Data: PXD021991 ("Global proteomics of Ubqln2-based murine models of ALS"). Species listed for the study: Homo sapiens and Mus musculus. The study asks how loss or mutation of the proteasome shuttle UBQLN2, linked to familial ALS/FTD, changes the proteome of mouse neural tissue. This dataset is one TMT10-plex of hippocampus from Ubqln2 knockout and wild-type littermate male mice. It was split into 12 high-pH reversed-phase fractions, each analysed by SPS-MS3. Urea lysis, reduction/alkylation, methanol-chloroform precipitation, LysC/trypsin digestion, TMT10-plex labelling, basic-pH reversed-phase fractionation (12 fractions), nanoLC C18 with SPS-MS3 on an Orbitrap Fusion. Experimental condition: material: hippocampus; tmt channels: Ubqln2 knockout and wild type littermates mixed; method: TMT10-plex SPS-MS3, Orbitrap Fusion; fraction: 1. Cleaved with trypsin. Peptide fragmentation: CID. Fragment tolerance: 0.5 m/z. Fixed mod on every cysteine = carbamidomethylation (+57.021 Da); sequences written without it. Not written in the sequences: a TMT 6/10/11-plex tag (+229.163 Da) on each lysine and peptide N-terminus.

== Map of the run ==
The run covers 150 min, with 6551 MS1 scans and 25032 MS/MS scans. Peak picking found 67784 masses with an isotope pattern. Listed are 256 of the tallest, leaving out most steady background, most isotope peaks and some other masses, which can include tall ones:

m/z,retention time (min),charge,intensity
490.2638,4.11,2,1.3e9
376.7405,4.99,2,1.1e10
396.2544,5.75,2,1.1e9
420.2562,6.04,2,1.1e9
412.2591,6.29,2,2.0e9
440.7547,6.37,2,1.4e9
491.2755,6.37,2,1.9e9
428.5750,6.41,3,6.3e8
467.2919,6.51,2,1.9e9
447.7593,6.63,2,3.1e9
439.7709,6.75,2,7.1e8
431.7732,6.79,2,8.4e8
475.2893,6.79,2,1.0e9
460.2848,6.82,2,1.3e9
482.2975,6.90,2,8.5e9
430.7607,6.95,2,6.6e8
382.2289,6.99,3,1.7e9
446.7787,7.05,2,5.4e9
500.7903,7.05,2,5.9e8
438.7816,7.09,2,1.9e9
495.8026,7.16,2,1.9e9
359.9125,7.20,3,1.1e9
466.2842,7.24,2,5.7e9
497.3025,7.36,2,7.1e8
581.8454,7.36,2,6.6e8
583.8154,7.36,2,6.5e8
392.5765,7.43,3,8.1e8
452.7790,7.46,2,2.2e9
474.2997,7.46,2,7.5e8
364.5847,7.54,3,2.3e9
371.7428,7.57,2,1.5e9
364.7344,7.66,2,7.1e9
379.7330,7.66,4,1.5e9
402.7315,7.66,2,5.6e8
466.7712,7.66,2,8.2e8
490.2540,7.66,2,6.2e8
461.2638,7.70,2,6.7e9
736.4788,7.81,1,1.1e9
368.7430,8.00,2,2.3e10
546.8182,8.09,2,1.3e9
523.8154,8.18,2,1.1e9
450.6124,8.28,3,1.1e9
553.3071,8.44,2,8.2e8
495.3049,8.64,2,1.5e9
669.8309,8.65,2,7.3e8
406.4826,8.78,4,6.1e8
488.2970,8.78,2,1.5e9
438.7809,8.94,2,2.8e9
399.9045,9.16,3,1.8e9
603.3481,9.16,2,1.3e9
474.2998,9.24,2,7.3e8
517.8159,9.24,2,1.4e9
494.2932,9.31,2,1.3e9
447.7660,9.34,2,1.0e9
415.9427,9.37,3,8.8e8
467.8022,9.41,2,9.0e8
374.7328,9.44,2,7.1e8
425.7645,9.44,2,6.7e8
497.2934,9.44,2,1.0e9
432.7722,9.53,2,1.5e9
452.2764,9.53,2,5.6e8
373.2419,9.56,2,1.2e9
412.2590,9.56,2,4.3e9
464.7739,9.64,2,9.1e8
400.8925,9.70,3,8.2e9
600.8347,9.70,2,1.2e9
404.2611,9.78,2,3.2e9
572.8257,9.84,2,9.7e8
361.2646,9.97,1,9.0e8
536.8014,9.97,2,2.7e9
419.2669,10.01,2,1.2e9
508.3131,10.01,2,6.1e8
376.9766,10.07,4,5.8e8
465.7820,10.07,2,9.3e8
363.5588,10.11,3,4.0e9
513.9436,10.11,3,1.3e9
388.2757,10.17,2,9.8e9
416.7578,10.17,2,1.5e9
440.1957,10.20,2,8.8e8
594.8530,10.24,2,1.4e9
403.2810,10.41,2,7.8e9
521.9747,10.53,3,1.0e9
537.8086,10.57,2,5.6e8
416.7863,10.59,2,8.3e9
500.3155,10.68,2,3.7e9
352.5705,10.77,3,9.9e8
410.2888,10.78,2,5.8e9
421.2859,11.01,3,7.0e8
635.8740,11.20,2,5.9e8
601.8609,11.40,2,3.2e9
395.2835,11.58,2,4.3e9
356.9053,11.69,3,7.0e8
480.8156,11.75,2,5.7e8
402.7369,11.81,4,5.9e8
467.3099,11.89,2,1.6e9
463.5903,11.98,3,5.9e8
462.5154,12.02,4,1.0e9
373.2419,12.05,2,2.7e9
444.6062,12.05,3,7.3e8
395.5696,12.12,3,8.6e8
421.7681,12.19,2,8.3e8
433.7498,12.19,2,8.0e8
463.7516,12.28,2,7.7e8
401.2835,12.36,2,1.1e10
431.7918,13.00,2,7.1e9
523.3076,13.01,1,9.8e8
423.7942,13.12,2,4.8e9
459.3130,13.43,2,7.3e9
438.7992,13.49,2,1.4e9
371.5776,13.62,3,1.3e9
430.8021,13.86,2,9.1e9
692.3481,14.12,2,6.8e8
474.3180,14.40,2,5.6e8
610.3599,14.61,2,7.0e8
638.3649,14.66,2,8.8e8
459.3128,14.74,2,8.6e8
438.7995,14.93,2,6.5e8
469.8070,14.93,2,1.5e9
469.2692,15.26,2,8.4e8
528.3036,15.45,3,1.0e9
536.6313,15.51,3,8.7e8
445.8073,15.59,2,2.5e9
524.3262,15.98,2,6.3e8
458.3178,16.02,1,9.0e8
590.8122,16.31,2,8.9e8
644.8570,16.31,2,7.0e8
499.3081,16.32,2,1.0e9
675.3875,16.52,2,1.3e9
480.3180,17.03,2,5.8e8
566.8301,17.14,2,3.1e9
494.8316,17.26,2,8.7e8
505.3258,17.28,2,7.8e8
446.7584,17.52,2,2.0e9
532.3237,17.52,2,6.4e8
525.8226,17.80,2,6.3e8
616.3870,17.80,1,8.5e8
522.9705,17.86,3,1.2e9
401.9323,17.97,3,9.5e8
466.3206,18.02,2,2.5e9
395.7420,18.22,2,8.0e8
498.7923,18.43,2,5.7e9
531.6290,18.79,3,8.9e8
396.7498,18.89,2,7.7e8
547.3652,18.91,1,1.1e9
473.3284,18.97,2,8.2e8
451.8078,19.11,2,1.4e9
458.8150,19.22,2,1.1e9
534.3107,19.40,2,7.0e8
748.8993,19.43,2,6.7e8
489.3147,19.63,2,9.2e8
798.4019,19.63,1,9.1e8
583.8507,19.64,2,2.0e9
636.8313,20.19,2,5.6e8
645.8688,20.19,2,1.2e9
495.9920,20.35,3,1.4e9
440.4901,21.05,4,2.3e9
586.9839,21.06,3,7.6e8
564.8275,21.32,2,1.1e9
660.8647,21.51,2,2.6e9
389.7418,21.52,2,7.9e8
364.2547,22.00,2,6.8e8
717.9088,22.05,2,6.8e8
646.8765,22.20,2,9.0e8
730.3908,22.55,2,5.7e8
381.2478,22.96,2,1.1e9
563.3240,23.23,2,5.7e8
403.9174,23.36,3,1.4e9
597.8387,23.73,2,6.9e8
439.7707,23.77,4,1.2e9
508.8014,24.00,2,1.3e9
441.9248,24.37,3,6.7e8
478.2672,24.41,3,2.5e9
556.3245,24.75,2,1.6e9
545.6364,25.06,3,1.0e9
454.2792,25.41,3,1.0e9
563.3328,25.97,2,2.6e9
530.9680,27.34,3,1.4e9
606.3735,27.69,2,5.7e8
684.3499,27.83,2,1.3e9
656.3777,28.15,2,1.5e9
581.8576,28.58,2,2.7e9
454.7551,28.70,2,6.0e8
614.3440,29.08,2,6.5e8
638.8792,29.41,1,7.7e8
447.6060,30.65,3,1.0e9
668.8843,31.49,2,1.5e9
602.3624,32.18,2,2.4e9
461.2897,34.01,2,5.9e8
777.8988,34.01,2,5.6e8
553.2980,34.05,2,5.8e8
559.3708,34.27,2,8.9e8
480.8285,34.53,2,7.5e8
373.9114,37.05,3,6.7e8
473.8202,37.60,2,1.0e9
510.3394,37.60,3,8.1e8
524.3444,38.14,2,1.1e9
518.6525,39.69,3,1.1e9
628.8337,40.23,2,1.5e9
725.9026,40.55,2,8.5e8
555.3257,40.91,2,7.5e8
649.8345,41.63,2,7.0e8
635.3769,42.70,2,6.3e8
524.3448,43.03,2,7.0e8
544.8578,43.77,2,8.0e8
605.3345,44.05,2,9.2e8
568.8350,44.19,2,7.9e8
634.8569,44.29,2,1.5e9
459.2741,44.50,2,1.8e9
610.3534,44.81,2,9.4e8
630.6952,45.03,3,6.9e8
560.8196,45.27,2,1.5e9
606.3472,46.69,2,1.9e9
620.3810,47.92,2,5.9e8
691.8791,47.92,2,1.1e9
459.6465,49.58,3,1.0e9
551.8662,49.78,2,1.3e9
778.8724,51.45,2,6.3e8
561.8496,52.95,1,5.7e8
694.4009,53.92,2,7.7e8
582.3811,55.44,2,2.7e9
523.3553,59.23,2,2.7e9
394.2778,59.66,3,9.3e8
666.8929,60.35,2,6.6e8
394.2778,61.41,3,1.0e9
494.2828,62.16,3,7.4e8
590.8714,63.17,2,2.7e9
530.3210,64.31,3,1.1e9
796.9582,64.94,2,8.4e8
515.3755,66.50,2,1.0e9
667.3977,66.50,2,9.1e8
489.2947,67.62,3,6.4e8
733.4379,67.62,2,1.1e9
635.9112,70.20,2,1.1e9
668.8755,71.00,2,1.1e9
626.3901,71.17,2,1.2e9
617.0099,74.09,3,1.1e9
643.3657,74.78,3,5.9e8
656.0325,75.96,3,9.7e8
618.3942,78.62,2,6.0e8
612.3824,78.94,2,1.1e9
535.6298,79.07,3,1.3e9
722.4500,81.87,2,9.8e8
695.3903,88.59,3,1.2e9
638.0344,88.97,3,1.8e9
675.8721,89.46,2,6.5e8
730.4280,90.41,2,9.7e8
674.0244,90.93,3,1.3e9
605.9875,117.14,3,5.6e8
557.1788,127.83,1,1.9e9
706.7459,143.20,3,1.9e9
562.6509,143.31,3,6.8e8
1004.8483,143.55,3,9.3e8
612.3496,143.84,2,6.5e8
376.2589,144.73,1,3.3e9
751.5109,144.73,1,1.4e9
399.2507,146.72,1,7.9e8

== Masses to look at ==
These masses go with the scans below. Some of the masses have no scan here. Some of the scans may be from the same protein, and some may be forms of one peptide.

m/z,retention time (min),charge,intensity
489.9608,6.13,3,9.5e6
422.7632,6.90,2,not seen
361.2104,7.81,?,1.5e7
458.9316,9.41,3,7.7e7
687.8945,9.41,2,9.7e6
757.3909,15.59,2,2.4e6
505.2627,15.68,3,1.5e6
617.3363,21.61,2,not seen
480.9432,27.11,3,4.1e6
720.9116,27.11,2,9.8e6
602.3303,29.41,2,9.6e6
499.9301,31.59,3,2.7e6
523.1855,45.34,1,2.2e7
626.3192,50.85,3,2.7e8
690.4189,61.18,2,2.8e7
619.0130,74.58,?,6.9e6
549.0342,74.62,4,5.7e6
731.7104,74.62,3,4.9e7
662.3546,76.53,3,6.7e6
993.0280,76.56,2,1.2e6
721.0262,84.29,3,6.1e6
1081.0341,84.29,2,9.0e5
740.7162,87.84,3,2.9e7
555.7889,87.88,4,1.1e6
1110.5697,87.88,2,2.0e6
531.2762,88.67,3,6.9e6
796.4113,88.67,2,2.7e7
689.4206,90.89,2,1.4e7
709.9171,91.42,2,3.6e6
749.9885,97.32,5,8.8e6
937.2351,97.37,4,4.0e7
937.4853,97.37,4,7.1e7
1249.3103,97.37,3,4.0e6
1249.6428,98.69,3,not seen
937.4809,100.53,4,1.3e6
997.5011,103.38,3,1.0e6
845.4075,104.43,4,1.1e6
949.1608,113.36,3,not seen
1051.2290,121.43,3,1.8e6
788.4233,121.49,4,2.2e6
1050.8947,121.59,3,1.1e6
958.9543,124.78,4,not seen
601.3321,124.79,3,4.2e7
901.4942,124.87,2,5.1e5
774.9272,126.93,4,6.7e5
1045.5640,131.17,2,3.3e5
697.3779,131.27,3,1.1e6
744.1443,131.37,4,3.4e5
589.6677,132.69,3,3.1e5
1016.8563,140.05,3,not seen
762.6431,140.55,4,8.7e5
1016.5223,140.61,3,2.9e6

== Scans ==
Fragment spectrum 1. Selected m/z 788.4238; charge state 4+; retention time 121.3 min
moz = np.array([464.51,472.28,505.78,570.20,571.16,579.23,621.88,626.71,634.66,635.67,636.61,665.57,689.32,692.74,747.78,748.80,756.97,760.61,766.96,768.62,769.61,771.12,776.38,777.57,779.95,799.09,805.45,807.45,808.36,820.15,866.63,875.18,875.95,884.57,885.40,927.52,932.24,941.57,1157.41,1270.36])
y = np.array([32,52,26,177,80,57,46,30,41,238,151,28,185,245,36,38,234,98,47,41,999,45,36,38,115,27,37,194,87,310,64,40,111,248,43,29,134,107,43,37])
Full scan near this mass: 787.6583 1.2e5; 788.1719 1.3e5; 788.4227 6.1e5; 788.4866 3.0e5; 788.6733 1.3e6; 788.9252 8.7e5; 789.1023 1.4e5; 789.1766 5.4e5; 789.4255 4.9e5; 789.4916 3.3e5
Fragment annotation: 769.61 -> y12^2+, 820.15 -> y13^2+ +T, 884.57 -> y14^2+ +E, 665.57 -> y16^3+ +IL, 779.95 -> y19^3+ +LTE, 472.28 -> b2 +NQ, 927.52 -> b7, 1157.41 -> b9 +TE, 692.74 -> b11^2+ +IL, 756.97 -> b12^2+ +E, 807.45 -> b13^2+ +T, 760.61 -> y12-18^2+, 932.24 -> y15-18^2+, 875.95 -> y14-17^2+ or y14-18^2+
Peptide: NQPGSTLTEILETPATGQQELEHAK
Chance of being right: 90%

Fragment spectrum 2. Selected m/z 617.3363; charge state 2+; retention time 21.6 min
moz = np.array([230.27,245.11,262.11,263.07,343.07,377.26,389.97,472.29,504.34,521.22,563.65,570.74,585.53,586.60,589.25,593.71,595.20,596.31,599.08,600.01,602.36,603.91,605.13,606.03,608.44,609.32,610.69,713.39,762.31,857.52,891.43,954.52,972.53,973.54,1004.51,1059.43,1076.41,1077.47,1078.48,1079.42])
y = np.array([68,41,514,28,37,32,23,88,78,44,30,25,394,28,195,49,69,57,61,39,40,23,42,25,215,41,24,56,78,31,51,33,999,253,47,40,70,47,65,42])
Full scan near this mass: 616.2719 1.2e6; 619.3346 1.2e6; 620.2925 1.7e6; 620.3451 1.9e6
Fragment annotation: 262.11 -> y2 +SR, 377.26 -> y3 +N(+0.98), 521.22 -> y5 +GS, 762.31 -> y7 +LQ, 891.43 -> y8 +E, 472.29 -> b2 +LE, 585.53 -> b3 +L, 713.39 -> b4 +Q, 857.52 -> b6 +GS, 972.53 -> b7 +N(+0.98), 1059.43 -> b8 +S, 245.11 -> y2-17, 954.52 -> b7-18, 608.44 -> precursor-18^2+, 586.60 -> b3 isotope, 973.54 -> b7 isotope
Peptide: LELQGSN(+0.98)SR
Chance of being right: 95%

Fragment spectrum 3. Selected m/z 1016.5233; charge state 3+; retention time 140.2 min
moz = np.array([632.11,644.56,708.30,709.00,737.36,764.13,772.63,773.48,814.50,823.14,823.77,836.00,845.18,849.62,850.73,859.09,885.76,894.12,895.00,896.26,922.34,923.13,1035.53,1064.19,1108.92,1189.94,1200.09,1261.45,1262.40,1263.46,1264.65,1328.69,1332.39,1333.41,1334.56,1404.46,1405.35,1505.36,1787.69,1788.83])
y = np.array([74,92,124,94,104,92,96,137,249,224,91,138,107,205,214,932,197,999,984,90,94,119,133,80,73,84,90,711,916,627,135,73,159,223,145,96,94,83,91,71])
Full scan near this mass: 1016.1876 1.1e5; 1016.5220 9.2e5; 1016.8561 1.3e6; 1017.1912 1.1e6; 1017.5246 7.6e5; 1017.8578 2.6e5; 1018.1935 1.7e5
Fragment annotation: 764.13 -> y6, 922.34 -> y8 +SA, 1035.53 -> y9 +L, 1261.45 -> y11 +PE, 1332.39 -> y12 +A, 708.30 -> b11^2+, 772.63 -> b13^2+ +GA, 823.14 -> b14^2+ +T, 894.12 -> b16^2+ +AA, 1189.94 -> b22-18^2+
Peptide: RLSLESEGANEGATAAPELSALEEAFR
Chance of being right: 90%

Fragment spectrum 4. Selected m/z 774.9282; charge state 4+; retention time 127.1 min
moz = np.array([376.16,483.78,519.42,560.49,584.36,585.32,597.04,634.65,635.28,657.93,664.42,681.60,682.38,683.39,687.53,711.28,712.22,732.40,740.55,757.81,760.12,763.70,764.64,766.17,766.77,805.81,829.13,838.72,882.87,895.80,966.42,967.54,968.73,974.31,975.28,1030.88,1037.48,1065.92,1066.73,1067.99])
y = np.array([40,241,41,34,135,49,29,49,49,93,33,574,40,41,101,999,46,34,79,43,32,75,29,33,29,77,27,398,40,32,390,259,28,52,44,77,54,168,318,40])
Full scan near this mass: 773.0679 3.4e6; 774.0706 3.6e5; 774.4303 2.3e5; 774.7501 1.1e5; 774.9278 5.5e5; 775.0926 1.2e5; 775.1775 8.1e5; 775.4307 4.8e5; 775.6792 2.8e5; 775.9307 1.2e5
Fragment annotation: 584.36 -> y5, 683.39 -> y6 +V, 740.55 -> y7 +G, 966.42 -> y9 +PE, 483.78 -> y9^2+, 1037.48 -> y10 +A, 519.42 -> y10^2+, 687.53 -> b18^3+, 1065.92 -> b19^2+ +A, 657.93 -> b17-18^3+, 711.28 -> y14^2+ or b19^3+, 838.72 -> b14^2+ or b23^3+, 585.32 -> y5 isotope, 967.54 -> y9 isotope
Peptide: DLTHFGVVHGPSAQLLSAAPEGVPLAQR
Chance of being right: 90%

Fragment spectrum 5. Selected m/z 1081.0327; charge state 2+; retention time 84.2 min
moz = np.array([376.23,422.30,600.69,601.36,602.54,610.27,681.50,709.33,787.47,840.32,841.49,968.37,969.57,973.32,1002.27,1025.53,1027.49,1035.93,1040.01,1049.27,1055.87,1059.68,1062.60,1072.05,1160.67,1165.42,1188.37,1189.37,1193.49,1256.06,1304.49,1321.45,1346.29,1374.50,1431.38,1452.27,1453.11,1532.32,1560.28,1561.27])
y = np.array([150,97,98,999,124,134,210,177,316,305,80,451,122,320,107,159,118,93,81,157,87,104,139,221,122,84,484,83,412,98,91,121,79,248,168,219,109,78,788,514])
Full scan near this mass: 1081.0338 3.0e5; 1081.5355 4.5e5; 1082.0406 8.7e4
Fragment annotation: 376.23 -> y1 +K, 601.36 -> y3 +PQ, 787.47 -> y5 +GE, 973.32 -> y6 +W, 1193.49 -> y8 +GY, 1321.45 -> y9 +Q, 610.27 -> b3 +GYC, 709.33 -> b4 +V, 840.32 -> b5 +M, 968.37 -> b6 +Q, 1025.53 -> b7 +G, 1188.37 -> b8 +Y, 1374.50 -> b9 +W, 1431.38 -> b10 +G, 1304.49 -> y9-17, 422.30 -> a2, 1346.29 -> a9, 1072.05 -> precursor-18^2+, 602.54 -> y3 isotope, 841.49 -> b5 isotope, 1189.37 -> b8 isotope
Peptide: GYCVMQGYWGEPQK
Chance of being right: 99%

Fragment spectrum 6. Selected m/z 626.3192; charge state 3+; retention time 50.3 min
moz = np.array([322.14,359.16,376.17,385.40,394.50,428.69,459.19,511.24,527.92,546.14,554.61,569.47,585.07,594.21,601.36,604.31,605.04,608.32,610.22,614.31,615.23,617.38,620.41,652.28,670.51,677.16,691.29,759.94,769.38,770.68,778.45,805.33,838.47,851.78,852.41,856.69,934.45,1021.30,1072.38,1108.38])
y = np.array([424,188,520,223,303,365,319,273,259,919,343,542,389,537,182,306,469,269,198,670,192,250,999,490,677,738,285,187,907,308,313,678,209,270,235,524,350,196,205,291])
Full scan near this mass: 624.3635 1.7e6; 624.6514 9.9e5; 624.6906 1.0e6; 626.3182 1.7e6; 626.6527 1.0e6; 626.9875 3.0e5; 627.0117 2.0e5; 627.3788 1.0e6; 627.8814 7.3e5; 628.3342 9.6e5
Fragment annotation: 322.14 -> y2 +FR, 459.19 -> y3 +H, 546.14 -> y4 +S, 677.16 -> y5 +M, 805.33 -> y6 +Q, 934.45 -> y7 +E, 1021.30 -> y8 +S, 511.24 -> y8^2+, 1108.38 -> y9 +S, 554.61 -> y9^2+, 604.31 -> y10^2+ +V, 759.94 -> y13^2+ +PIT, 359.16 -> b1 +E, 569.47 -> b3 +PI, 670.51 -> b4 +T, 769.38 -> b5 +V, 385.40 -> b5^2+, 1072.38 -> b8 +SSE, 778.45 -> b12^2+, 851.78 -> b13^2+ +F, 838.47 -> b6-18, 527.92 -> b8-18^2+, 620.41 -> precursor-18^3+
Peptide: EPITVSSEQMSHFR
Chance of being right: 99%

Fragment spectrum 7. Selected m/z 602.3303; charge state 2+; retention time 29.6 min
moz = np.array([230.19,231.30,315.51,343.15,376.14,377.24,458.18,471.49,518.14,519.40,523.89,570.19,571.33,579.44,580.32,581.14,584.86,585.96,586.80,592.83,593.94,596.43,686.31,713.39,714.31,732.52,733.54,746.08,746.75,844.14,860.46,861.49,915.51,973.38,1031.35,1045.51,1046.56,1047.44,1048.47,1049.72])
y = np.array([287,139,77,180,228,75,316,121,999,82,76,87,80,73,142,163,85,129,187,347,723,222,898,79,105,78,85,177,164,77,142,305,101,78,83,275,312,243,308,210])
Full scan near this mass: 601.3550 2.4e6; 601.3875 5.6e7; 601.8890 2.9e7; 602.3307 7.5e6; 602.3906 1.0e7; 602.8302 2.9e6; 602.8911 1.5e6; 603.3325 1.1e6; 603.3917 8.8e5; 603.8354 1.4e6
Fragment annotation: 518.14 -> y5, 861.49 -> y8 +DLD, 343.15 -> b1 +I, 458.18 -> b2 +D, 686.31 -> b4 +LD, 915.51 -> b7 +TGA, 592.83 -> precursor-18^2+
Peptide: IDLDTGANR
Chance of being right: 80%

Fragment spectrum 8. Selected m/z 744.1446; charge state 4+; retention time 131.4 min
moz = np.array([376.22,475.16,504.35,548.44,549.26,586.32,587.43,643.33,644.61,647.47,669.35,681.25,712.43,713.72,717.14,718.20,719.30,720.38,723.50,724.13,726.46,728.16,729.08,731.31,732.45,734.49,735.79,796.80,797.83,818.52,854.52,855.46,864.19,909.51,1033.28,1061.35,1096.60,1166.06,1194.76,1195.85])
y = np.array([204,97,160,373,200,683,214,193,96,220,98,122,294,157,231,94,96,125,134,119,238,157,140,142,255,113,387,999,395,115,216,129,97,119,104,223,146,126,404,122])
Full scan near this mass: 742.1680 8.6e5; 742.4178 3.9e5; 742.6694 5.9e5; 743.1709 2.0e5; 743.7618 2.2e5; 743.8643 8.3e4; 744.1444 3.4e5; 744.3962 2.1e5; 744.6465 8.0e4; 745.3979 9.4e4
Fragment annotation: 376.22 -> y1 +K, 586.32 -> y3 +PL, 643.33 -> y4 +G, 796.80 -> b11^2+, 854.52 -> b12^2+ +D, 1166.06 -> b19^2+, 1194.76 -> b20^2+ +G, 1061.35 -> y17^2+ or b17^2+, 587.43 -> y3 isotope
Peptide: HLGQTSNYYWIDPDGSGPLGPLK
Chance of being right: 90%

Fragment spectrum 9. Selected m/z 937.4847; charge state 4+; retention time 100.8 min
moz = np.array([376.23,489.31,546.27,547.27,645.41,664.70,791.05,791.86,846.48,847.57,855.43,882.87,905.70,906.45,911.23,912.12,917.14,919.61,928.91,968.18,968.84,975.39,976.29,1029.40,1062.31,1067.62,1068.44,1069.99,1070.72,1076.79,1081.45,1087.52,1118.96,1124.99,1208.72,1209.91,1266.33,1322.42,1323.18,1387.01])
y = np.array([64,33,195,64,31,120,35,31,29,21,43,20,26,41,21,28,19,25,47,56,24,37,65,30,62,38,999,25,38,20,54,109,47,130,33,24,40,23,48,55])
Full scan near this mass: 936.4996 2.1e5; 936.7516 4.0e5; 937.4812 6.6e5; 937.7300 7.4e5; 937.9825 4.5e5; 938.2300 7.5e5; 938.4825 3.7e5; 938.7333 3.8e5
Fragment annotation: 376.23 -> y1 +K, 489.31 -> y2 +L, 546.27 -> y3 +G, 645.41 -> y4 +V, 846.48 -> y6 +SN, 664.70 -> b10^2+, 791.05 -> b13^2+ +PGV, 1124.99 -> y18-17^2+, 547.27 -> y3 isotope
Peptide: FEGEPATHTQPGVQLQSNTYDLQESNVGLK as its M+1 isotope
Chance of being right: 60%
Lower-ranked matches: FEGEPATHTQ(+0.98)PGVQLQSNTYDLQESNVGLK, probability 10%; FEGEPATHTQPGVQ(+0.98)LQSNTYDLQESNVGLK, probability 5%

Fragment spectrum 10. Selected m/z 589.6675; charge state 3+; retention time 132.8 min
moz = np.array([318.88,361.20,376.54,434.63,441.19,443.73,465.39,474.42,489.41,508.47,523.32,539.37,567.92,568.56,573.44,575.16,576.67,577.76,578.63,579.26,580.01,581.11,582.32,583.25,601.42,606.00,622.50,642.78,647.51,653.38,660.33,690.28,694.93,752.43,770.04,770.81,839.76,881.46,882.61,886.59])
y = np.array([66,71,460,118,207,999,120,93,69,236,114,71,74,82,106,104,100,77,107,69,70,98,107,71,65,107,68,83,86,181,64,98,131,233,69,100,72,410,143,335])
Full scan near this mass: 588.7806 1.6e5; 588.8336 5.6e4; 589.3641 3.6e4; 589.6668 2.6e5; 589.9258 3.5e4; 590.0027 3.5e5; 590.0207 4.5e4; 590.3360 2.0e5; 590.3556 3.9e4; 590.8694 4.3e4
Fragment annotation: 361.20 -> y3 +SVR, 474.42 -> y4 +L, 575.16 -> y5 +T, 690.28 -> y6 +D, 886.59 -> y8 +PV, 443.73 -> y8^2+, 508.47 -> y9^2+ +E, 653.38 -> b3 +YFL, 752.43 -> b4 +V, 881.46 -> b5 +E, 539.37 -> b7^2+ +PV, 647.51 -> b9^2+ +DT, 694.93 -> b10-18^2+, 882.61 -> b5 isotope
Peptide: YFLVEPVDTLSVR
Chance of being right: 99%

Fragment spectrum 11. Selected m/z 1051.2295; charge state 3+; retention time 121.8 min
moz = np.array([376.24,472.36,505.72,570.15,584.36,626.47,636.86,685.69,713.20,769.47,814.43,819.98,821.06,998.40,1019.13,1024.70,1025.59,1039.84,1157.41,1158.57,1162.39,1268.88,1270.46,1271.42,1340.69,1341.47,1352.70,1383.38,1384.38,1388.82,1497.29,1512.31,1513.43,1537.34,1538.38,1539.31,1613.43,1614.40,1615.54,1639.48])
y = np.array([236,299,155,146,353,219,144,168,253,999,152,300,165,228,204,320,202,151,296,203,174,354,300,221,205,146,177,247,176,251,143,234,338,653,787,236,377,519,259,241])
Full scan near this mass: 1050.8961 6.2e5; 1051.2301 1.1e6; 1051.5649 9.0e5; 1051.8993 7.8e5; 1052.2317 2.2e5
Fragment annotation: 376.24 -> y1 +K, 584.36 -> y3 +HA, 685.69 -> y10^2+, 769.47 -> y12^2+ +PA, 819.98 -> y13^2+ +T, 1340.69 -> y23^2+, 814.43 -> b6, 1157.41 -> b9 +LTE, 1270.46 -> b10 +I, 1383.38 -> b11 +L, 1352.70 -> b23^2+, 713.20 -> y4 or b5, 1158.57 -> b9 isotope, 1271.42 -> b10 isotope, 1384.38 -> b11 isotope
Peptide: NQPGSTLTEILETPATGQQELEHAK as its M+1 isotope
Chance of being right: 90%

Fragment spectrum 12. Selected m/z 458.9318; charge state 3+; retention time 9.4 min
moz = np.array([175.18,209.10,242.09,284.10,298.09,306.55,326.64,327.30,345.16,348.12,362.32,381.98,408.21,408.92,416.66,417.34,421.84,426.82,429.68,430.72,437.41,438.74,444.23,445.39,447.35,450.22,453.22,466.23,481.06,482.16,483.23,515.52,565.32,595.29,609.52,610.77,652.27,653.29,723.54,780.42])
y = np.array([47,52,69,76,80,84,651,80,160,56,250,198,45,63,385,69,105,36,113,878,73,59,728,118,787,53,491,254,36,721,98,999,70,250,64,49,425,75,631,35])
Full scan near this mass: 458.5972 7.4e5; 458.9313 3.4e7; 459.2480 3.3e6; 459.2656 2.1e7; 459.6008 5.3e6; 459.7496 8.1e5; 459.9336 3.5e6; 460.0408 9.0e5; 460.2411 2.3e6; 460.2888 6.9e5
Fragment annotation: 175.18 -> y1 +R, 345.16 -> y3 +VA, 444.23 -> y4 +V, 652.27 -> y6 +HA, 326.64 -> y6^2+, 780.42 -> y7 +Q, 447.35 -> y8^2+ +L, 482.16 -> b2 +HD, 595.29 -> b3 +L, 298.09 -> b3^2+, 362.32 -> b4^2+ +Q, 430.72 -> b5^2+ +H, 466.23 -> b6^2+ +A, 565.32 -> b8^2+ +VV, 421.84 -> b5-18^2+, 453.22 -> precursor-18^3+, 445.39 -> y4 isotope, 483.23 -> b2 isotope, 653.29 -> y6 isotope
Peptide: HDLQHAVVAR
Chance of being right: 99%

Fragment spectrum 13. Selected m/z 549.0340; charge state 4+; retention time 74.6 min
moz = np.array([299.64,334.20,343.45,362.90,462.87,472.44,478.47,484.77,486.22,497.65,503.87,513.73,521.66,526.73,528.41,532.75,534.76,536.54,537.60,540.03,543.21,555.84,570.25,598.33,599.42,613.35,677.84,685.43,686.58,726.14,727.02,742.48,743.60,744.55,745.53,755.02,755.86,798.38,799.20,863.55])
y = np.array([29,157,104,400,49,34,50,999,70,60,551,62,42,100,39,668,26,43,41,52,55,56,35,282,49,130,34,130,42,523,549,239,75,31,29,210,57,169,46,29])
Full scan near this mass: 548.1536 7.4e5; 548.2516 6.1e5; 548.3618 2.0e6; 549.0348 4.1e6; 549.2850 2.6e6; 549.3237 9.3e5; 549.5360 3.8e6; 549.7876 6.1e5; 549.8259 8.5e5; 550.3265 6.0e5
Fragment annotation: 555.84 -> y9^2+, 613.35 -> y10^2+ +D, 677.84 -> y11^2+ +E, 726.14 -> y12^2+ +P, 755.02 -> y13^2+ +G, 503.87 -> y13^3+, 798.38 -> y14^2+ +S, 532.75 -> y14^3+, 598.33 -> b4, 685.43 -> b5 +S, 742.48 -> b6 +G, 343.45 -> b1 or b5^2+, 484.77 -> y12^3+ or b8^2+, 599.42 -> b4 isotope, 686.58 -> b5 isotope, 743.60 -> b6 isotope
Peptide: LAAISGPEDGEIHPEICR
Chance of being right: 99%

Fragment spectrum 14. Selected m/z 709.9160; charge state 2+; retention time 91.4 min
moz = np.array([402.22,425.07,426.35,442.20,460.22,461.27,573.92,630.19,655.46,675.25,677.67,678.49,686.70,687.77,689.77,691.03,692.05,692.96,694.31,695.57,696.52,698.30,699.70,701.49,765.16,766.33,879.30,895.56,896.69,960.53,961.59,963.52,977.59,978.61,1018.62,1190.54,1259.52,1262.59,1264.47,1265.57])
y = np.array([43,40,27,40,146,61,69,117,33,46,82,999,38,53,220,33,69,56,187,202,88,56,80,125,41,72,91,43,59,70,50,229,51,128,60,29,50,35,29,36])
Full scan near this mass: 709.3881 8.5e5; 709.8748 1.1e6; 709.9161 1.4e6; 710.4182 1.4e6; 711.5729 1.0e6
Fragment annotation: 442.20 -> y4, 402.22 -> b2 +GD, 977.59 -> b7
Peptide: GDYSLLVPGLR
Chance of being right: 90%

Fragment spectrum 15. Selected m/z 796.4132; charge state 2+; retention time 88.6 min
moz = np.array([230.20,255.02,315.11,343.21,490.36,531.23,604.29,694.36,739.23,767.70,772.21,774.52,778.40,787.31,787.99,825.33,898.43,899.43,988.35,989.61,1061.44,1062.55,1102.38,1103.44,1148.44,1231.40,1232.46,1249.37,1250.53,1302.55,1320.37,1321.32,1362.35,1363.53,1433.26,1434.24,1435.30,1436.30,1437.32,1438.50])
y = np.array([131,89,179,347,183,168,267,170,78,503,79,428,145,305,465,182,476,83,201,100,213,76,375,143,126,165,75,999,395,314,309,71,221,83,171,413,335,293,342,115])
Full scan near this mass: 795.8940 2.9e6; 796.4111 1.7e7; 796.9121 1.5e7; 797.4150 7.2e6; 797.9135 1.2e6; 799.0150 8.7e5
Fragment annotation: 531.23 -> y5, 694.36 -> y6 +Y, 825.33 -> y7 +M, 988.35 -> y8 +Y, 1102.38 -> y9 +N, 1249.37 -> y10 +F, 490.36 -> b2 +LF, 604.29 -> b3 +N, 898.43 -> b5 +YM, 1061.44 -> b6 +Y, 1148.44 -> b7 +S, 1320.37 -> b9 +TA, 255.02 -> y2-17, 1302.55 -> b9-18, 315.11 -> a1, 739.23 -> a4, 343.21 -> y3 or b1, 1231.40 -> b8-18 or y10-18, 787.31 -> precursor-18^2+, 899.43 -> b5 isotope, 1062.55 -> b6 isotope, 1103.44 -> y9 isotope, 1250.53 -> y10 isotope, 1321.32 -> b9 isotope
Peptide: LFNYMYSTAPR
Chance of being right: 99%

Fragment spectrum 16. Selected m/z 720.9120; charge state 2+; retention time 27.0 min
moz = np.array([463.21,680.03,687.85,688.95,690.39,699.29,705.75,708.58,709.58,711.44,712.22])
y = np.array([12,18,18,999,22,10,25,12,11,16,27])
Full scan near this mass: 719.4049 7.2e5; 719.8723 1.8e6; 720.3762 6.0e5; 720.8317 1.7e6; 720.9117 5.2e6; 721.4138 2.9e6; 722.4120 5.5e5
Fragment annotation: 690.39 -> y4
Peptide: SVSTM(+15.99)NLSK
Chance of being right: 90%

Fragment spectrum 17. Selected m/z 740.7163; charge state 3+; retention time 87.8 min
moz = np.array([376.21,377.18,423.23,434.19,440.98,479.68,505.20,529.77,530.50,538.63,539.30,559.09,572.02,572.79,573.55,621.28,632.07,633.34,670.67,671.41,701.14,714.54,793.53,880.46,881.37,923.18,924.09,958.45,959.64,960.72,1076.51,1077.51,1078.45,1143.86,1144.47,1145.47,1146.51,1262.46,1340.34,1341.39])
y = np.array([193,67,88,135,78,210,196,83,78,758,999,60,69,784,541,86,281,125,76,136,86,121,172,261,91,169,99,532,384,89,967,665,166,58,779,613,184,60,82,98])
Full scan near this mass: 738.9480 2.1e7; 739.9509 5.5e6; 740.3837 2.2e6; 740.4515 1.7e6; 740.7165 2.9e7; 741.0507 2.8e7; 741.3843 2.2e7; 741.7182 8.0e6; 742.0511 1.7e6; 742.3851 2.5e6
Fragment annotation: 376.21 -> y1 +K, 505.20 -> y2 +E, 633.34 -> y3 +Q, 793.53 -> y4 +C, 880.46 -> y5 +S, 440.98 -> y5^2+, 1076.51 -> y7 +PV, 538.63 -> y7^2+, 1262.46 -> y8 +W, 632.07 -> y8^2+, 423.23 -> b5^2+, 958.45 -> b6 +L, 479.68 -> b6^2+, 1144.47 -> b7 +W, 572.79 -> b7^2+, 621.28 -> b8^2+ +P, 670.67 -> b9^2+ +V, 714.54 -> b10^2+ +S, 923.18 -> b13^2+ +CQE, 529.77 -> y7-18^2+, 377.18 -> y1 isotope, 881.37 -> y5 isotope, 959.64 -> b6 isotope, 1077.51 -> y7 isotope, 1145.47 -> b7 isotope
Peptide: NNINCLWPVSCQEK
Chance of being right: 99%

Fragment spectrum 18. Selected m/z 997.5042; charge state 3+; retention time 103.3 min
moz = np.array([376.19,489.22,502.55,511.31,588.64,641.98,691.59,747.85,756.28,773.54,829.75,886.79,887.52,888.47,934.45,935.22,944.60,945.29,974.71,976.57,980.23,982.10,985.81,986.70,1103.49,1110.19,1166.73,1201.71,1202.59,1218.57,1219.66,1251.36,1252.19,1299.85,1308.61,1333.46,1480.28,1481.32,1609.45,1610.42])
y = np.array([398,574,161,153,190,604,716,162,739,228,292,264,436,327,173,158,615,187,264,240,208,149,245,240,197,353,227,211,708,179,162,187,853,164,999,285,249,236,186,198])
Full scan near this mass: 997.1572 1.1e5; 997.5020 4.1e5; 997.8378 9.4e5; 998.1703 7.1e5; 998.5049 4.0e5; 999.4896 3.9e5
Fragment annotation: 376.19 -> y1 +K, 489.22 -> y2 +L, 773.54 -> y5 +NAV, 1103.49 -> y8 +SQD, 1218.57 -> y9 +D, 1333.46 -> y10 +D, 1609.45 -> y12 +EF, 985.81 -> y15^2+ +FNV, 934.45 -> b7, 641.98 -> b10^2+ +SFN, 691.59 -> b11^2+ +V, 756.28 -> b12^2+ +E, 829.75 -> b13^2+ +F, 886.79 -> b14^2+ +D, 944.60 -> b15^2+ +D, 1166.73 -> b19^2+, 1251.36 -> b21^2+ +AV, 1308.61 -> b22^2+ +L, 976.57 -> y15-18^2+, 511.31 -> b8^2+ or b3-18, 1201.71 -> b20^2+ or y9-17, 1219.66 -> y9 isotope, 1610.42 -> y12 isotope
Peptide: SIVN(-17.03)NGHSFNVEFDDSQDNAVLK
Chance of being right: 35%
Lower-ranked matches: SIVNN(-17.03)GHSFNVEFDDSQDNAVLK, probability 35%
The site of the modification is ambiguous.

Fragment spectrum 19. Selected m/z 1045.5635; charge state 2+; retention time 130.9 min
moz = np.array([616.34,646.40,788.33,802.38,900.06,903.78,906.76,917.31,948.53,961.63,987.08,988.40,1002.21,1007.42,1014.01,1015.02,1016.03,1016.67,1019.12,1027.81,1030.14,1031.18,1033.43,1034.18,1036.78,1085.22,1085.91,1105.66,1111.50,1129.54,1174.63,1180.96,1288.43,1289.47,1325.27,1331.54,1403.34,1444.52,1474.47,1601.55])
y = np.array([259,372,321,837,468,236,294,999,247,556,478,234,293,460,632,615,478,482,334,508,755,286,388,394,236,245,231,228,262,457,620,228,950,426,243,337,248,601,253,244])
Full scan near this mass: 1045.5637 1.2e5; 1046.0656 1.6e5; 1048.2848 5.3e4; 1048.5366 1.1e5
Fragment annotation: 646.40 -> y6, 961.63 -> y9 +SLD, 1288.43 -> y12 +DLV, 1474.47 -> y14 +AD, 616.34 -> b4, 802.38 -> b6 +AD, 917.31 -> b7 +D, 1129.54 -> b9 +LV, 1444.52 -> b12 +SLD, 1111.50 -> b9-18, 1036.78 -> precursor-18^2+, 1289.47 -> y12 isotope
Peptide: GSLEADDLVSLDALSTVR
Chance of being right: 90%

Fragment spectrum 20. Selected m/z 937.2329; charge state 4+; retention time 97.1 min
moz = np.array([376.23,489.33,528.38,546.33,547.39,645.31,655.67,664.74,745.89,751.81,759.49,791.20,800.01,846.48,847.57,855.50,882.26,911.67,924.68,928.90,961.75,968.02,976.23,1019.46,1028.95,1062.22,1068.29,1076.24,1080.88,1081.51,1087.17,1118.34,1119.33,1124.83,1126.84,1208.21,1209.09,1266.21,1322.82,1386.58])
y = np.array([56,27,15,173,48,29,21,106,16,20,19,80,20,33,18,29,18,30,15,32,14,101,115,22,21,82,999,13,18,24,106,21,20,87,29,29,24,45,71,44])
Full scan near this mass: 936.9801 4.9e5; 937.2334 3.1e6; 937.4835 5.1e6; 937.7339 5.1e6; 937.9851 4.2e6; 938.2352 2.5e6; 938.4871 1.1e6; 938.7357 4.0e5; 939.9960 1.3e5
Fragment annotation: 376.23 -> y1 +K, 489.33 -> y2 +L, 546.33 -> y3 +G, 645.31 -> y4 +V, 759.49 -> y5 +N, 846.48 -> y6 +S, 1062.22 -> y27^3+, 664.74 -> b10^2+, 791.20 -> b13^2+ +PGV, 911.67 -> b15^2+ +QL, 1208.21 -> b20^2+, 528.38 -> y3-18, 1124.83 -> y18-17^2+, 547.39 -> y3 isotope, 847.57 -> y6 isotope
Peptide: FEGEPATHTQPGVQLQSNTYDLQESNVGLK
Chance of being right: 99%

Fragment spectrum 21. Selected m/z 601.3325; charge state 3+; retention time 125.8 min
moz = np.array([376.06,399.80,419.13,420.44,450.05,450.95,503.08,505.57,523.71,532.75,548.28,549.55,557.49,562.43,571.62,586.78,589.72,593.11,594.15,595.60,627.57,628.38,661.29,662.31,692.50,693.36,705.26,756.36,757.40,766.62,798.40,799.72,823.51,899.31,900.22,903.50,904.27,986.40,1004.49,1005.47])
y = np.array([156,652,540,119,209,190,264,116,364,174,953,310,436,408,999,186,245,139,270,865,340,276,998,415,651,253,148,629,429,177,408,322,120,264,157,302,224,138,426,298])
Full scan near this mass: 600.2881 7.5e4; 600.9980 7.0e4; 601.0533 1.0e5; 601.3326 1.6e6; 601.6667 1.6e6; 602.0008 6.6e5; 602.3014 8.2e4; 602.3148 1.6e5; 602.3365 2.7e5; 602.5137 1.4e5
Fragment annotation: 419.13 -> y3 +FPR, 548.28 -> y4 +E, 661.29 -> y5 +L, 798.40 -> y6 +H, 399.80 -> y6^2+, 899.31 -> y7 +T, 523.71 -> y8^2+ +F, 756.36 -> b5, 903.50 -> b6 +F, 1004.49 -> b7 +T, 503.08 -> b7^2+, 571.62 -> b8^2+ +H, 692.50 -> b10^2+ +LE, 562.43 -> b8-18^2+, 595.60 -> precursor-18^3+, 662.31 -> y5 isotope, 900.22 -> y7 isotope, 1005.47 -> b7 isotope
Peptide: LLGNEFTHLEFPR
Chance of being right: 99%

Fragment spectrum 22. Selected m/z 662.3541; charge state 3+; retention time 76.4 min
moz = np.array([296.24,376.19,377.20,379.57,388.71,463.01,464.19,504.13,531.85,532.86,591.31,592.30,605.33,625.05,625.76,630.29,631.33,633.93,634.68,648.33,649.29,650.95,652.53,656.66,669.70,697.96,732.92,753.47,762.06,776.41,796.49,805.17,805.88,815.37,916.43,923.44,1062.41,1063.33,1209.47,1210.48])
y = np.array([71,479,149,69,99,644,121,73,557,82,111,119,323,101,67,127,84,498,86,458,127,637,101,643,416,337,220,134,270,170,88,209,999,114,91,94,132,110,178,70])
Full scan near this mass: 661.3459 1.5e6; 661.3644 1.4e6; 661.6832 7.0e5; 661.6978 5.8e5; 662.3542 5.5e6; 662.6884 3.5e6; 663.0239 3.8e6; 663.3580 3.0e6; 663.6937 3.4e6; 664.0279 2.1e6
Fragment annotation: 376.19 -> y1 +K, 591.31 -> y3 +QS, 296.24 -> y3^2+, 648.33 -> y4 +G, 776.41 -> y6 +GA, 388.71 -> y6^2+, 923.44 -> y7 +F, 1062.41 -> b7, 531.85 -> b7^2+, 1209.47 -> b8 +F, 605.33 -> b8^2+, 633.93 -> b9^2+ +G, 669.70 -> b10^2+ +A, 697.96 -> b11^2+ +G, 762.06 -> b12^2+ +Q, 805.88 -> b13^2+ +S, 630.29 -> y4-18, 379.57 -> y6-18^2+, 625.76 -> b9-17^2+, 796.49 -> b13-18^2+, 656.66 -> precursor-18^3+, 377.20 -> y1 isotope, 649.29 -> y4 isotope, 1063.33 -> b7 isotope, 1210.48 -> b8 isotope
Peptide: LQDTNNFFGAGQSK
Chance of being right: 90%

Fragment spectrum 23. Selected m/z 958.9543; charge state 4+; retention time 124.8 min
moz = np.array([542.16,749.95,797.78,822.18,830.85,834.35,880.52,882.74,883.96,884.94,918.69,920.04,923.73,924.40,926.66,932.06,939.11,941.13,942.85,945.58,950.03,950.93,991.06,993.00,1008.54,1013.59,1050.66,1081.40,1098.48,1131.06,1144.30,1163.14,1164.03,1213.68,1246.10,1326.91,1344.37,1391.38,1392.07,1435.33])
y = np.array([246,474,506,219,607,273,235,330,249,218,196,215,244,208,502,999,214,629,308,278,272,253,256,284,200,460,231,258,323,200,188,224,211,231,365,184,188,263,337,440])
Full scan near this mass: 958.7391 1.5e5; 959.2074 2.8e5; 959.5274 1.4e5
Fragment annotation: 749.95 -> b11^2+, 880.52 -> b13^2+ +CT, 1131.06 -> b17^2+, 1326.91 -> b20^2+ +EVY, 1391.38 -> b21^2+ +E
Peptide: IDDIYGDQHLVCTCPPM(+15.99)EVYESPFSEQK as its M+1 isotope
Chance of being right: 35%

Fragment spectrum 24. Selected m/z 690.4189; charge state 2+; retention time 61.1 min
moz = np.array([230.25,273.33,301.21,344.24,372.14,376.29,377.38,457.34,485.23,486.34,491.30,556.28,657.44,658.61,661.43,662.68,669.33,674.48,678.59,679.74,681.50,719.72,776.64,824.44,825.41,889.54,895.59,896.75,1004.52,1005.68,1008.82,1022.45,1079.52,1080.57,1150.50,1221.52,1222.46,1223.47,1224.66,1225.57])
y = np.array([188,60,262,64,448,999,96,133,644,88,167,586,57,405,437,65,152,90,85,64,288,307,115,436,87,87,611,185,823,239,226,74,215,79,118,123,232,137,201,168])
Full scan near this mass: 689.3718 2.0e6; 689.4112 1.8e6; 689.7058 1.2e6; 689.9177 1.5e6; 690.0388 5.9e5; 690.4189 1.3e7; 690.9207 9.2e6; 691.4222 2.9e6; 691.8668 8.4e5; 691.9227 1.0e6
Fragment annotation: 376.29 -> y1 +K, 491.30 -> y2 +D, 661.43 -> y4 +GL, 824.44 -> y5 +Y, 895.59 -> y6 +A, 1008.82 -> y7 +I, 1079.52 -> y8 +A, 301.21 -> b1 +A, 372.14 -> b2 +A, 485.23 -> b3 +I, 556.28 -> b4 +A, 776.64 -> b6 +YG, 889.54 -> b7 +L, 1004.52 -> b8 +D, 273.33 -> a1, 344.24 -> a2, 457.34 -> a3, 681.50 -> precursor-18^2+, 377.38 -> y1 isotope, 486.34 -> b3 isotope, 825.41 -> y5 isotope, 896.75 -> y6 isotope, 1005.68 -> b8 isotope, 1080.57 -> y8 isotope
Peptide: AAIAYGLDK
Chance of being right: 50%
Lower-ranked matches: AALAYGLDK, probability 50%
I/L variants: identical fragment masses.

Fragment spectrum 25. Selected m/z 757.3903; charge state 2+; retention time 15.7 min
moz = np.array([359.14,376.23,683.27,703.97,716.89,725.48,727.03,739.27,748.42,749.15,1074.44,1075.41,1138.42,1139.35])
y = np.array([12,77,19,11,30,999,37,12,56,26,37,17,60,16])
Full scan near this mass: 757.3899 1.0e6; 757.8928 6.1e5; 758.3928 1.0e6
Fragment annotation: 376.23 -> y1 +K, 1138.42 -> b7, 748.42 -> precursor-18^2+, 749.15 -> precursor-17^2+, 1139.35 -> b7 isotope
Peptide: EQM(+15.99)QNFDK
Chance of being right: 90%

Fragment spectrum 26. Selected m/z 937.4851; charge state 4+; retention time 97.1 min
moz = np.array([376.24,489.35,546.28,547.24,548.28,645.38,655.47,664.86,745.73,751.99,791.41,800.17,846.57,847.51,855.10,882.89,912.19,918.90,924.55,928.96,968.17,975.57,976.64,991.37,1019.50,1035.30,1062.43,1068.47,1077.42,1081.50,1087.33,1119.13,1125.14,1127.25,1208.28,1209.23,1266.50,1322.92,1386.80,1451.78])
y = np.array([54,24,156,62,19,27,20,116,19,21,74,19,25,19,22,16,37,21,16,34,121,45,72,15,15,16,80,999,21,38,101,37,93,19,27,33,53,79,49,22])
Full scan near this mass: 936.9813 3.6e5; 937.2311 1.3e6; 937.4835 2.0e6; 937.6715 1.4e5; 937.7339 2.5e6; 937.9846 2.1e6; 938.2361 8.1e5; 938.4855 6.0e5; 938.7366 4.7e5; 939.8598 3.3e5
Against scan 20, the neutral mass is about 1.01 Da heavier. Shared peaks include that scan's b10^2+, b13^2+, y1, y2, y3, y4, y6 and y27^3+.
Fragment annotation: 376.24 -> y1 +K, 489.35 -> y2 +L, 546.28 -> y3 +G, 645.38 -> y4 +V, 846.57 -> y6 +SN, 975.57 -> y7 +E, 1062.43 -> y27^3+, 664.86 -> b10^2+, 791.41 -> b13^2+ +PGV, 912.19 -> b15^2+ +QL, 1386.80 -> b23^2+, 1068.47 -> b18-17^2+, 547.24 -> y3 isotope
Peptide: FEGEPATHTQ(+0.98)PGVQLQSNTYDLQESNVGLK
Chance of being right: 50%
Lower-ranked matches: FEGEPATHTQPGVQLQSNTYDLQESNVGLK as its M+1 isotope, probability 15%
The 1 Da shift has two readings: isotope or deamidation.

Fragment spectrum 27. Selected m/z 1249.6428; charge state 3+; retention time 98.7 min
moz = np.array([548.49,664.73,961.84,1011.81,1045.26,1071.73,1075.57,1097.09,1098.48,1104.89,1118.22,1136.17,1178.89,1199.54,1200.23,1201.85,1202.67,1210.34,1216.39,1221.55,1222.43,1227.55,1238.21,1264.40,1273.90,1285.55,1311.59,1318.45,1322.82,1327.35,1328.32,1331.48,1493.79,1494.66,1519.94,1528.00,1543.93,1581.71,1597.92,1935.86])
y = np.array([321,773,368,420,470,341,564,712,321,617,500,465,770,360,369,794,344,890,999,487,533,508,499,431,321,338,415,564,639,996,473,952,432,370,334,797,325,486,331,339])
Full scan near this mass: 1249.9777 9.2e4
Fragment annotation: 1216.39 -> y9, 1331.48 -> y10 +D, 1210.34 -> y20^2+, 1273.90 -> y21^2+ +Q, 1528.00 -> y26^2+, 1098.48 -> b8, 1327.35 -> b10 +TQ, 1328.32 -> b10 isotope
Peptide: FEGEPATHTQPGVQLQSNTYDLQESNVGLK as its M+1 isotope
Chance of being right: 30%

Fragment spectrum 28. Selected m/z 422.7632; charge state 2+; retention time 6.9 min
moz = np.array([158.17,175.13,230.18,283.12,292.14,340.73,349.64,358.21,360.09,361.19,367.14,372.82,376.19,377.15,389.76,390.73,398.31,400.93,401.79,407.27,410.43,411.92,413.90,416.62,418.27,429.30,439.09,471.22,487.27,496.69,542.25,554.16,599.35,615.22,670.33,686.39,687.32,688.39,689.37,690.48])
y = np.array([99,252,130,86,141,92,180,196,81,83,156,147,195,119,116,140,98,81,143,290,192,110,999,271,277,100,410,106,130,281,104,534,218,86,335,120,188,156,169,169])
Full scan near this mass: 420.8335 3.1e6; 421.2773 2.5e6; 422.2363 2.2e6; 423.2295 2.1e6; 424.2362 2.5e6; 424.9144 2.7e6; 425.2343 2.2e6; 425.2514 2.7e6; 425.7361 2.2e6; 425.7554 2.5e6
Fragment annotation: none
Peptide: not identified

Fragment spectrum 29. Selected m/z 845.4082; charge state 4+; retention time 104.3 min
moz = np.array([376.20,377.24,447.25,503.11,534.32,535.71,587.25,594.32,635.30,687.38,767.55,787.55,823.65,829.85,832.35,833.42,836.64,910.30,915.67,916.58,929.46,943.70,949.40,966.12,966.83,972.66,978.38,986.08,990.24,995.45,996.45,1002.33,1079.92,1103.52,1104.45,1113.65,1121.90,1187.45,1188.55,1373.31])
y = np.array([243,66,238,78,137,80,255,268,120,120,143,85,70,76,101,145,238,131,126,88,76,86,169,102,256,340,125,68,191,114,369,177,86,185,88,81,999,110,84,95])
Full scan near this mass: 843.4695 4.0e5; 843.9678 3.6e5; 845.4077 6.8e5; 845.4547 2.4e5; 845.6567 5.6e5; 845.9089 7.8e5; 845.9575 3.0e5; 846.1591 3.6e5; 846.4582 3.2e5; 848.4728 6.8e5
Fragment annotation: 376.20 -> y1 +K, 447.25 -> y2 +A, 534.32 -> y3 +S, 635.30 -> y4 +T, 594.32 -> b9^2+, 687.38 -> b10^2+ +W, 767.55 -> b11^2+ +C, 1121.90 -> b17^2+, 823.65 -> b12-18^2+, 377.24 -> y1 isotope
Peptide: QVTTEEAQAWCMENGNYPYLETSAK
Chance of being right: 90%

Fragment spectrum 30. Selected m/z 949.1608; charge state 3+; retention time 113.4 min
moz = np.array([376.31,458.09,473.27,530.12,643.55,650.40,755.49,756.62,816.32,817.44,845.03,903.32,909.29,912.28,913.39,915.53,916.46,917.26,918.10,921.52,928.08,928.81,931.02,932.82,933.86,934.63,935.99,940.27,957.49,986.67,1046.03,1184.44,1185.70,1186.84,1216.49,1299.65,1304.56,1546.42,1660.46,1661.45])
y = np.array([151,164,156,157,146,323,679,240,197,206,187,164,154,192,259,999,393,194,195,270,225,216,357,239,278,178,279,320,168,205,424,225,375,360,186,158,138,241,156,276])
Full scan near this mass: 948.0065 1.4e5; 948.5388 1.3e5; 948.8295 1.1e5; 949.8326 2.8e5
Fragment annotation: 376.31 -> y1 +K, 473.27 -> y2 +P, 755.49 -> y5 +PQG, 915.53 -> y6 +C, 1184.44 -> y9 +PTA, 1299.65 -> y10 +D, 650.40 -> y10^2+, 928.81 -> y15^2+, 816.32 -> b6, 1216.49 -> b10, 643.55 -> b11-18^2+, 986.67 -> y7 or y16^2+, 756.62 -> y5 isotope, 916.46 -> y6 isotope
Peptide: SSSVLLGDDLSLEDPTACPQGPK as its M+1 isotope
Chance of being right: 55%

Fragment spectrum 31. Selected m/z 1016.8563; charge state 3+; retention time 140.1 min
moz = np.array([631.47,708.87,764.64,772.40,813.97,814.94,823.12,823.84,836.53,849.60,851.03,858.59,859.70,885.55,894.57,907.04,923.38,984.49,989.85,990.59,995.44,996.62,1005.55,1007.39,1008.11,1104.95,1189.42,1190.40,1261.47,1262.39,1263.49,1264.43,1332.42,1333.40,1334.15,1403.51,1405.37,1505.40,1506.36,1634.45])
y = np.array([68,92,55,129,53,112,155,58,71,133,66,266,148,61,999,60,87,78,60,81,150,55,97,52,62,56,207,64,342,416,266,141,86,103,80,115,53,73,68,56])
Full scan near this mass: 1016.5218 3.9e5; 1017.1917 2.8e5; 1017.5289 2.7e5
Fragment annotation: 1261.47 -> y11, 631.47 -> y11^2+, 1332.42 -> y12 +A, 1403.51 -> y13 +A, 708.87 -> b11^2+, 772.40 -> b13^2+ +GA, 823.12 -> b14^2+ +T, 858.59 -> b15^2+ +A, 1007.39 -> b18^2+ +APE, 813.97 -> b14-18^2+
Peptide: RLSLESEGANEGATAAPELSALEEAFR as its M+1 isotope
Chance of being right: 75%

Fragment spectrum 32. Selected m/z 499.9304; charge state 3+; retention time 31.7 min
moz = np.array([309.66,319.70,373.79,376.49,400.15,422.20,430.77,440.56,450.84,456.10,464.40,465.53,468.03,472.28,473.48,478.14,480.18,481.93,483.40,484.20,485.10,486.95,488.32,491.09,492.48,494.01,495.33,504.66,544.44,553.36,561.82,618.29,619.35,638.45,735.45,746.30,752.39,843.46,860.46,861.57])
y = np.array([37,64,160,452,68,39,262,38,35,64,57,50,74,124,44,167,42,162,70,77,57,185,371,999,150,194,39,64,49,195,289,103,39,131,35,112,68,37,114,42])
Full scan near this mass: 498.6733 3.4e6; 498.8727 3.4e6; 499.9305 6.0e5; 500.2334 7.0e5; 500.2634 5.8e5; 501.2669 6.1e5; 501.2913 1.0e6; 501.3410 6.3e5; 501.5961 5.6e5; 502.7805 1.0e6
Fragment annotation: 491.09 -> y2 +DK, 638.45 -> y3 +F, 319.70 -> y3^2+, 752.39 -> y4 +N, 618.29 -> b3 +EQM, 746.30 -> b4 +Q, 373.79 -> b4^2+, 860.46 -> b5 +N, 430.77 -> b5^2+, 376.49 -> y1 or y4^2+, 494.01 -> precursor-18^3+, 619.35 -> b3 isotope, 861.57 -> b5 isotope
Peptide: EQMQNFDK
Chance of being right: 99%

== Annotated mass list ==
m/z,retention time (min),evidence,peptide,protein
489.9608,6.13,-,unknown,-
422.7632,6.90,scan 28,unknown,-
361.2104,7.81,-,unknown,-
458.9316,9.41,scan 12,HDLQHAVVAR,Cntnap2
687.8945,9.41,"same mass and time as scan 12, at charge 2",HDLQHAVVAR,Cntnap2
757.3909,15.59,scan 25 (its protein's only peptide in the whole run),EQM(+15.99)QNFDK,Dennd5a (or a close relative) (rests on one peptide)
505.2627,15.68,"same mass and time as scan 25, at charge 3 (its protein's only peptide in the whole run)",EQM(+15.99)QNFDK,Dennd5a (or a close relative) (rests on one peptide)
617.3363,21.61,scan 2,LELQGSN(+0.98)SR,Ncl
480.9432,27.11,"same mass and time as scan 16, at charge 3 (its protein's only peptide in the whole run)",SVSTM(+15.99)NLSK,Map7 (rests on one peptide)
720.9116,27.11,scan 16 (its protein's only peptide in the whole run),SVSTM(+15.99)NLSK,Map7 (rests on one peptide)
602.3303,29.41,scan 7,IDLDTGANR (uncertain),"Lrp1b, if the peptide is right"
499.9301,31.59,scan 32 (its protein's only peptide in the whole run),EQMQNFDK,Dennd5a (or a close relative) (rests on one peptide)
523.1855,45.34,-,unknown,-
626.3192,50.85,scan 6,EPITVSSEQMSHFR,Ca2
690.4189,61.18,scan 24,AAIAYGLDK (I or L uncertain),Hspa8 (or a close relative)
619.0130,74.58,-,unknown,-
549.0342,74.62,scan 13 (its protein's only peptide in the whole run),LAAISGPEDGEIHPEICR,Rgs7bp (rests on one peptide)
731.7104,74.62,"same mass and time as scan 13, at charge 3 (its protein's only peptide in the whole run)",LAAISGPEDGEIHPEICR,Rgs7bp (rests on one peptide)
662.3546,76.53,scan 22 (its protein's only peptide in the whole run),LQDTNNFFGAGQSK,Camk2n1 (rests on one peptide)
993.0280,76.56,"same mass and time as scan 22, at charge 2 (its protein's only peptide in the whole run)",LQDTNNFFGAGQSK,Camk2n1 (rests on one peptide)
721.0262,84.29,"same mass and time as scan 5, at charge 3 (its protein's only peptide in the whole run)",GYCVMQGYWGEPQK,Acsf2 (rests on one peptide)
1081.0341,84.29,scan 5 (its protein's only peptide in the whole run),GYCVMQGYWGEPQK,Acsf2 (rests on one peptide)
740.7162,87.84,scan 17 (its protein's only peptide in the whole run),NNINCLWPVSCQEK,Ly6e (rests on one peptide)
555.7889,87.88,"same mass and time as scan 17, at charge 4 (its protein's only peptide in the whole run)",NNINCLWPVSCQEK,Ly6e (rests on one peptide)
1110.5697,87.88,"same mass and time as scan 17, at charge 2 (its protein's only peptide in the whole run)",NNINCLWPVSCQEK,Ly6e (rests on one peptide)
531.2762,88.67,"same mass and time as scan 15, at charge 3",LFNYMYSTAPR,Pdk1 (or a close relative)
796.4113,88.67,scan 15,LFNYMYSTAPR,Pdk1 (or a close relative)
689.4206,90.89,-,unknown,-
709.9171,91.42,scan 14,GDYSLLVPGLR,Lrp1b
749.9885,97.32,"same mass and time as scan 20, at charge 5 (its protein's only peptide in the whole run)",FEGEPATHTQPGVQLQSNTYDLQESNVGLK,Septin6 (rests on one peptide)
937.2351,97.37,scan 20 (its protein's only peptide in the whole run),FEGEPATHTQPGVQLQSNTYDLQESNVGLK,Septin6 (rests on one peptide)
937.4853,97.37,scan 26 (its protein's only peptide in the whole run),FEGEPATHTQ(+0.98)PGVQLQSNTYDLQESNVGLK (uncertain),"Septin6, if the peptide is right (rests on one peptide)"
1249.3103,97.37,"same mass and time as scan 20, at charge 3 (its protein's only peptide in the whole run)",FEGEPATHTQPGVQLQSNTYDLQESNVGLK,Septin6 (rests on one peptide)
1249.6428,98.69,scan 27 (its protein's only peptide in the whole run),FEGEPATHTQPGVQLQSNTYDLQESNVGLK as its M+1 isotope (only a guess),"Septin6, if the peptide is right (rests on one peptide)"
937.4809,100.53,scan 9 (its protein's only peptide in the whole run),FEGEPATHTQPGVQLQSNTYDLQESNVGLK as its M+1 isotope (uncertain),"Septin6, if the peptide is right (rests on one peptide)"
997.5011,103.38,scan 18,SIVN(-17.03)NGHSFNVEFDDSQDNAVLK (only a guess),"Ca2, if the peptide is right"
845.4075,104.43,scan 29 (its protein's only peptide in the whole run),QVTTEEAQAWCMENGNYPYLETSAK,Rab9b (rests on one peptide)
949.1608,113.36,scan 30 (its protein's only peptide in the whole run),SSSVLLGDDLSLEDPTACPQGPK as its M+1 isotope (uncertain),"Cacna1i, if the peptide is right (rests on one peptide)"
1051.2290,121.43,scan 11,NQPGSTLTEILETPATGQQELEHAK as its M+1 isotope,Iqgap2
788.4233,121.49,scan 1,NQPGSTLTEILETPATGQQELEHAK,Iqgap2
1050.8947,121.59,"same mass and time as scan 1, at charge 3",NQPGSTLTEILETPATGQQELEHAK,Iqgap2
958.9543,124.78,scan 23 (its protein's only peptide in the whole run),IDDIYGDQHLVCTCPPM(+15.99)EVYESPFSEQK as its M+1 isotope (only a guess),"Gldc, if the peptide is right (rests on one peptide)"
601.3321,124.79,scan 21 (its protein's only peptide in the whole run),LLGNEFTHLEFPR,Ppm1h (rests on one peptide)
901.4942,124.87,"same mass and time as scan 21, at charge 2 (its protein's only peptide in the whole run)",LLGNEFTHLEFPR,Ppm1h (rests on one peptide)
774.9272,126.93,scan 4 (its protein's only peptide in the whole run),DLTHFGVVHGPSAQLLSAAPEGVPLAQR,Wdr54 (rests on one peptide)
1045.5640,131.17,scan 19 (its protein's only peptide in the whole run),GSLEADDLVSLDALSTVR,Pald1 (rests on one peptide)
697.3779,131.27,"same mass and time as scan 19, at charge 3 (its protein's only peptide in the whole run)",GSLEADDLVSLDALSTVR,Pald1 (rests on one peptide)
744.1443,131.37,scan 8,HLGQTSNYYWIDPDGSGPLGPLK,Cntnap2
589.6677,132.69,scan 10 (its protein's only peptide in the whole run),YFLVEPVDTLSVR,Neo1 (rests on one peptide)
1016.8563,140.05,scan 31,RLSLESEGANEGATAAPELSALEEAFR as its M+1 isotope (uncertain),"Tppp, if the peptide is right"
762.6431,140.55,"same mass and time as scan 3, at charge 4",RLSLESEGANEGATAAPELSALEEAFR,Tppp
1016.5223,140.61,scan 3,RLSLESEGANEGATAAPELSALEEAFR,Tppp

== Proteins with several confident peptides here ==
- Scans 8 and 12: 2 peptides of Contactin-associated protein-like 2 (Cntnap2, Q9CPW0). These scans cover residues 148-157 and 604-626 of its 1332 residues.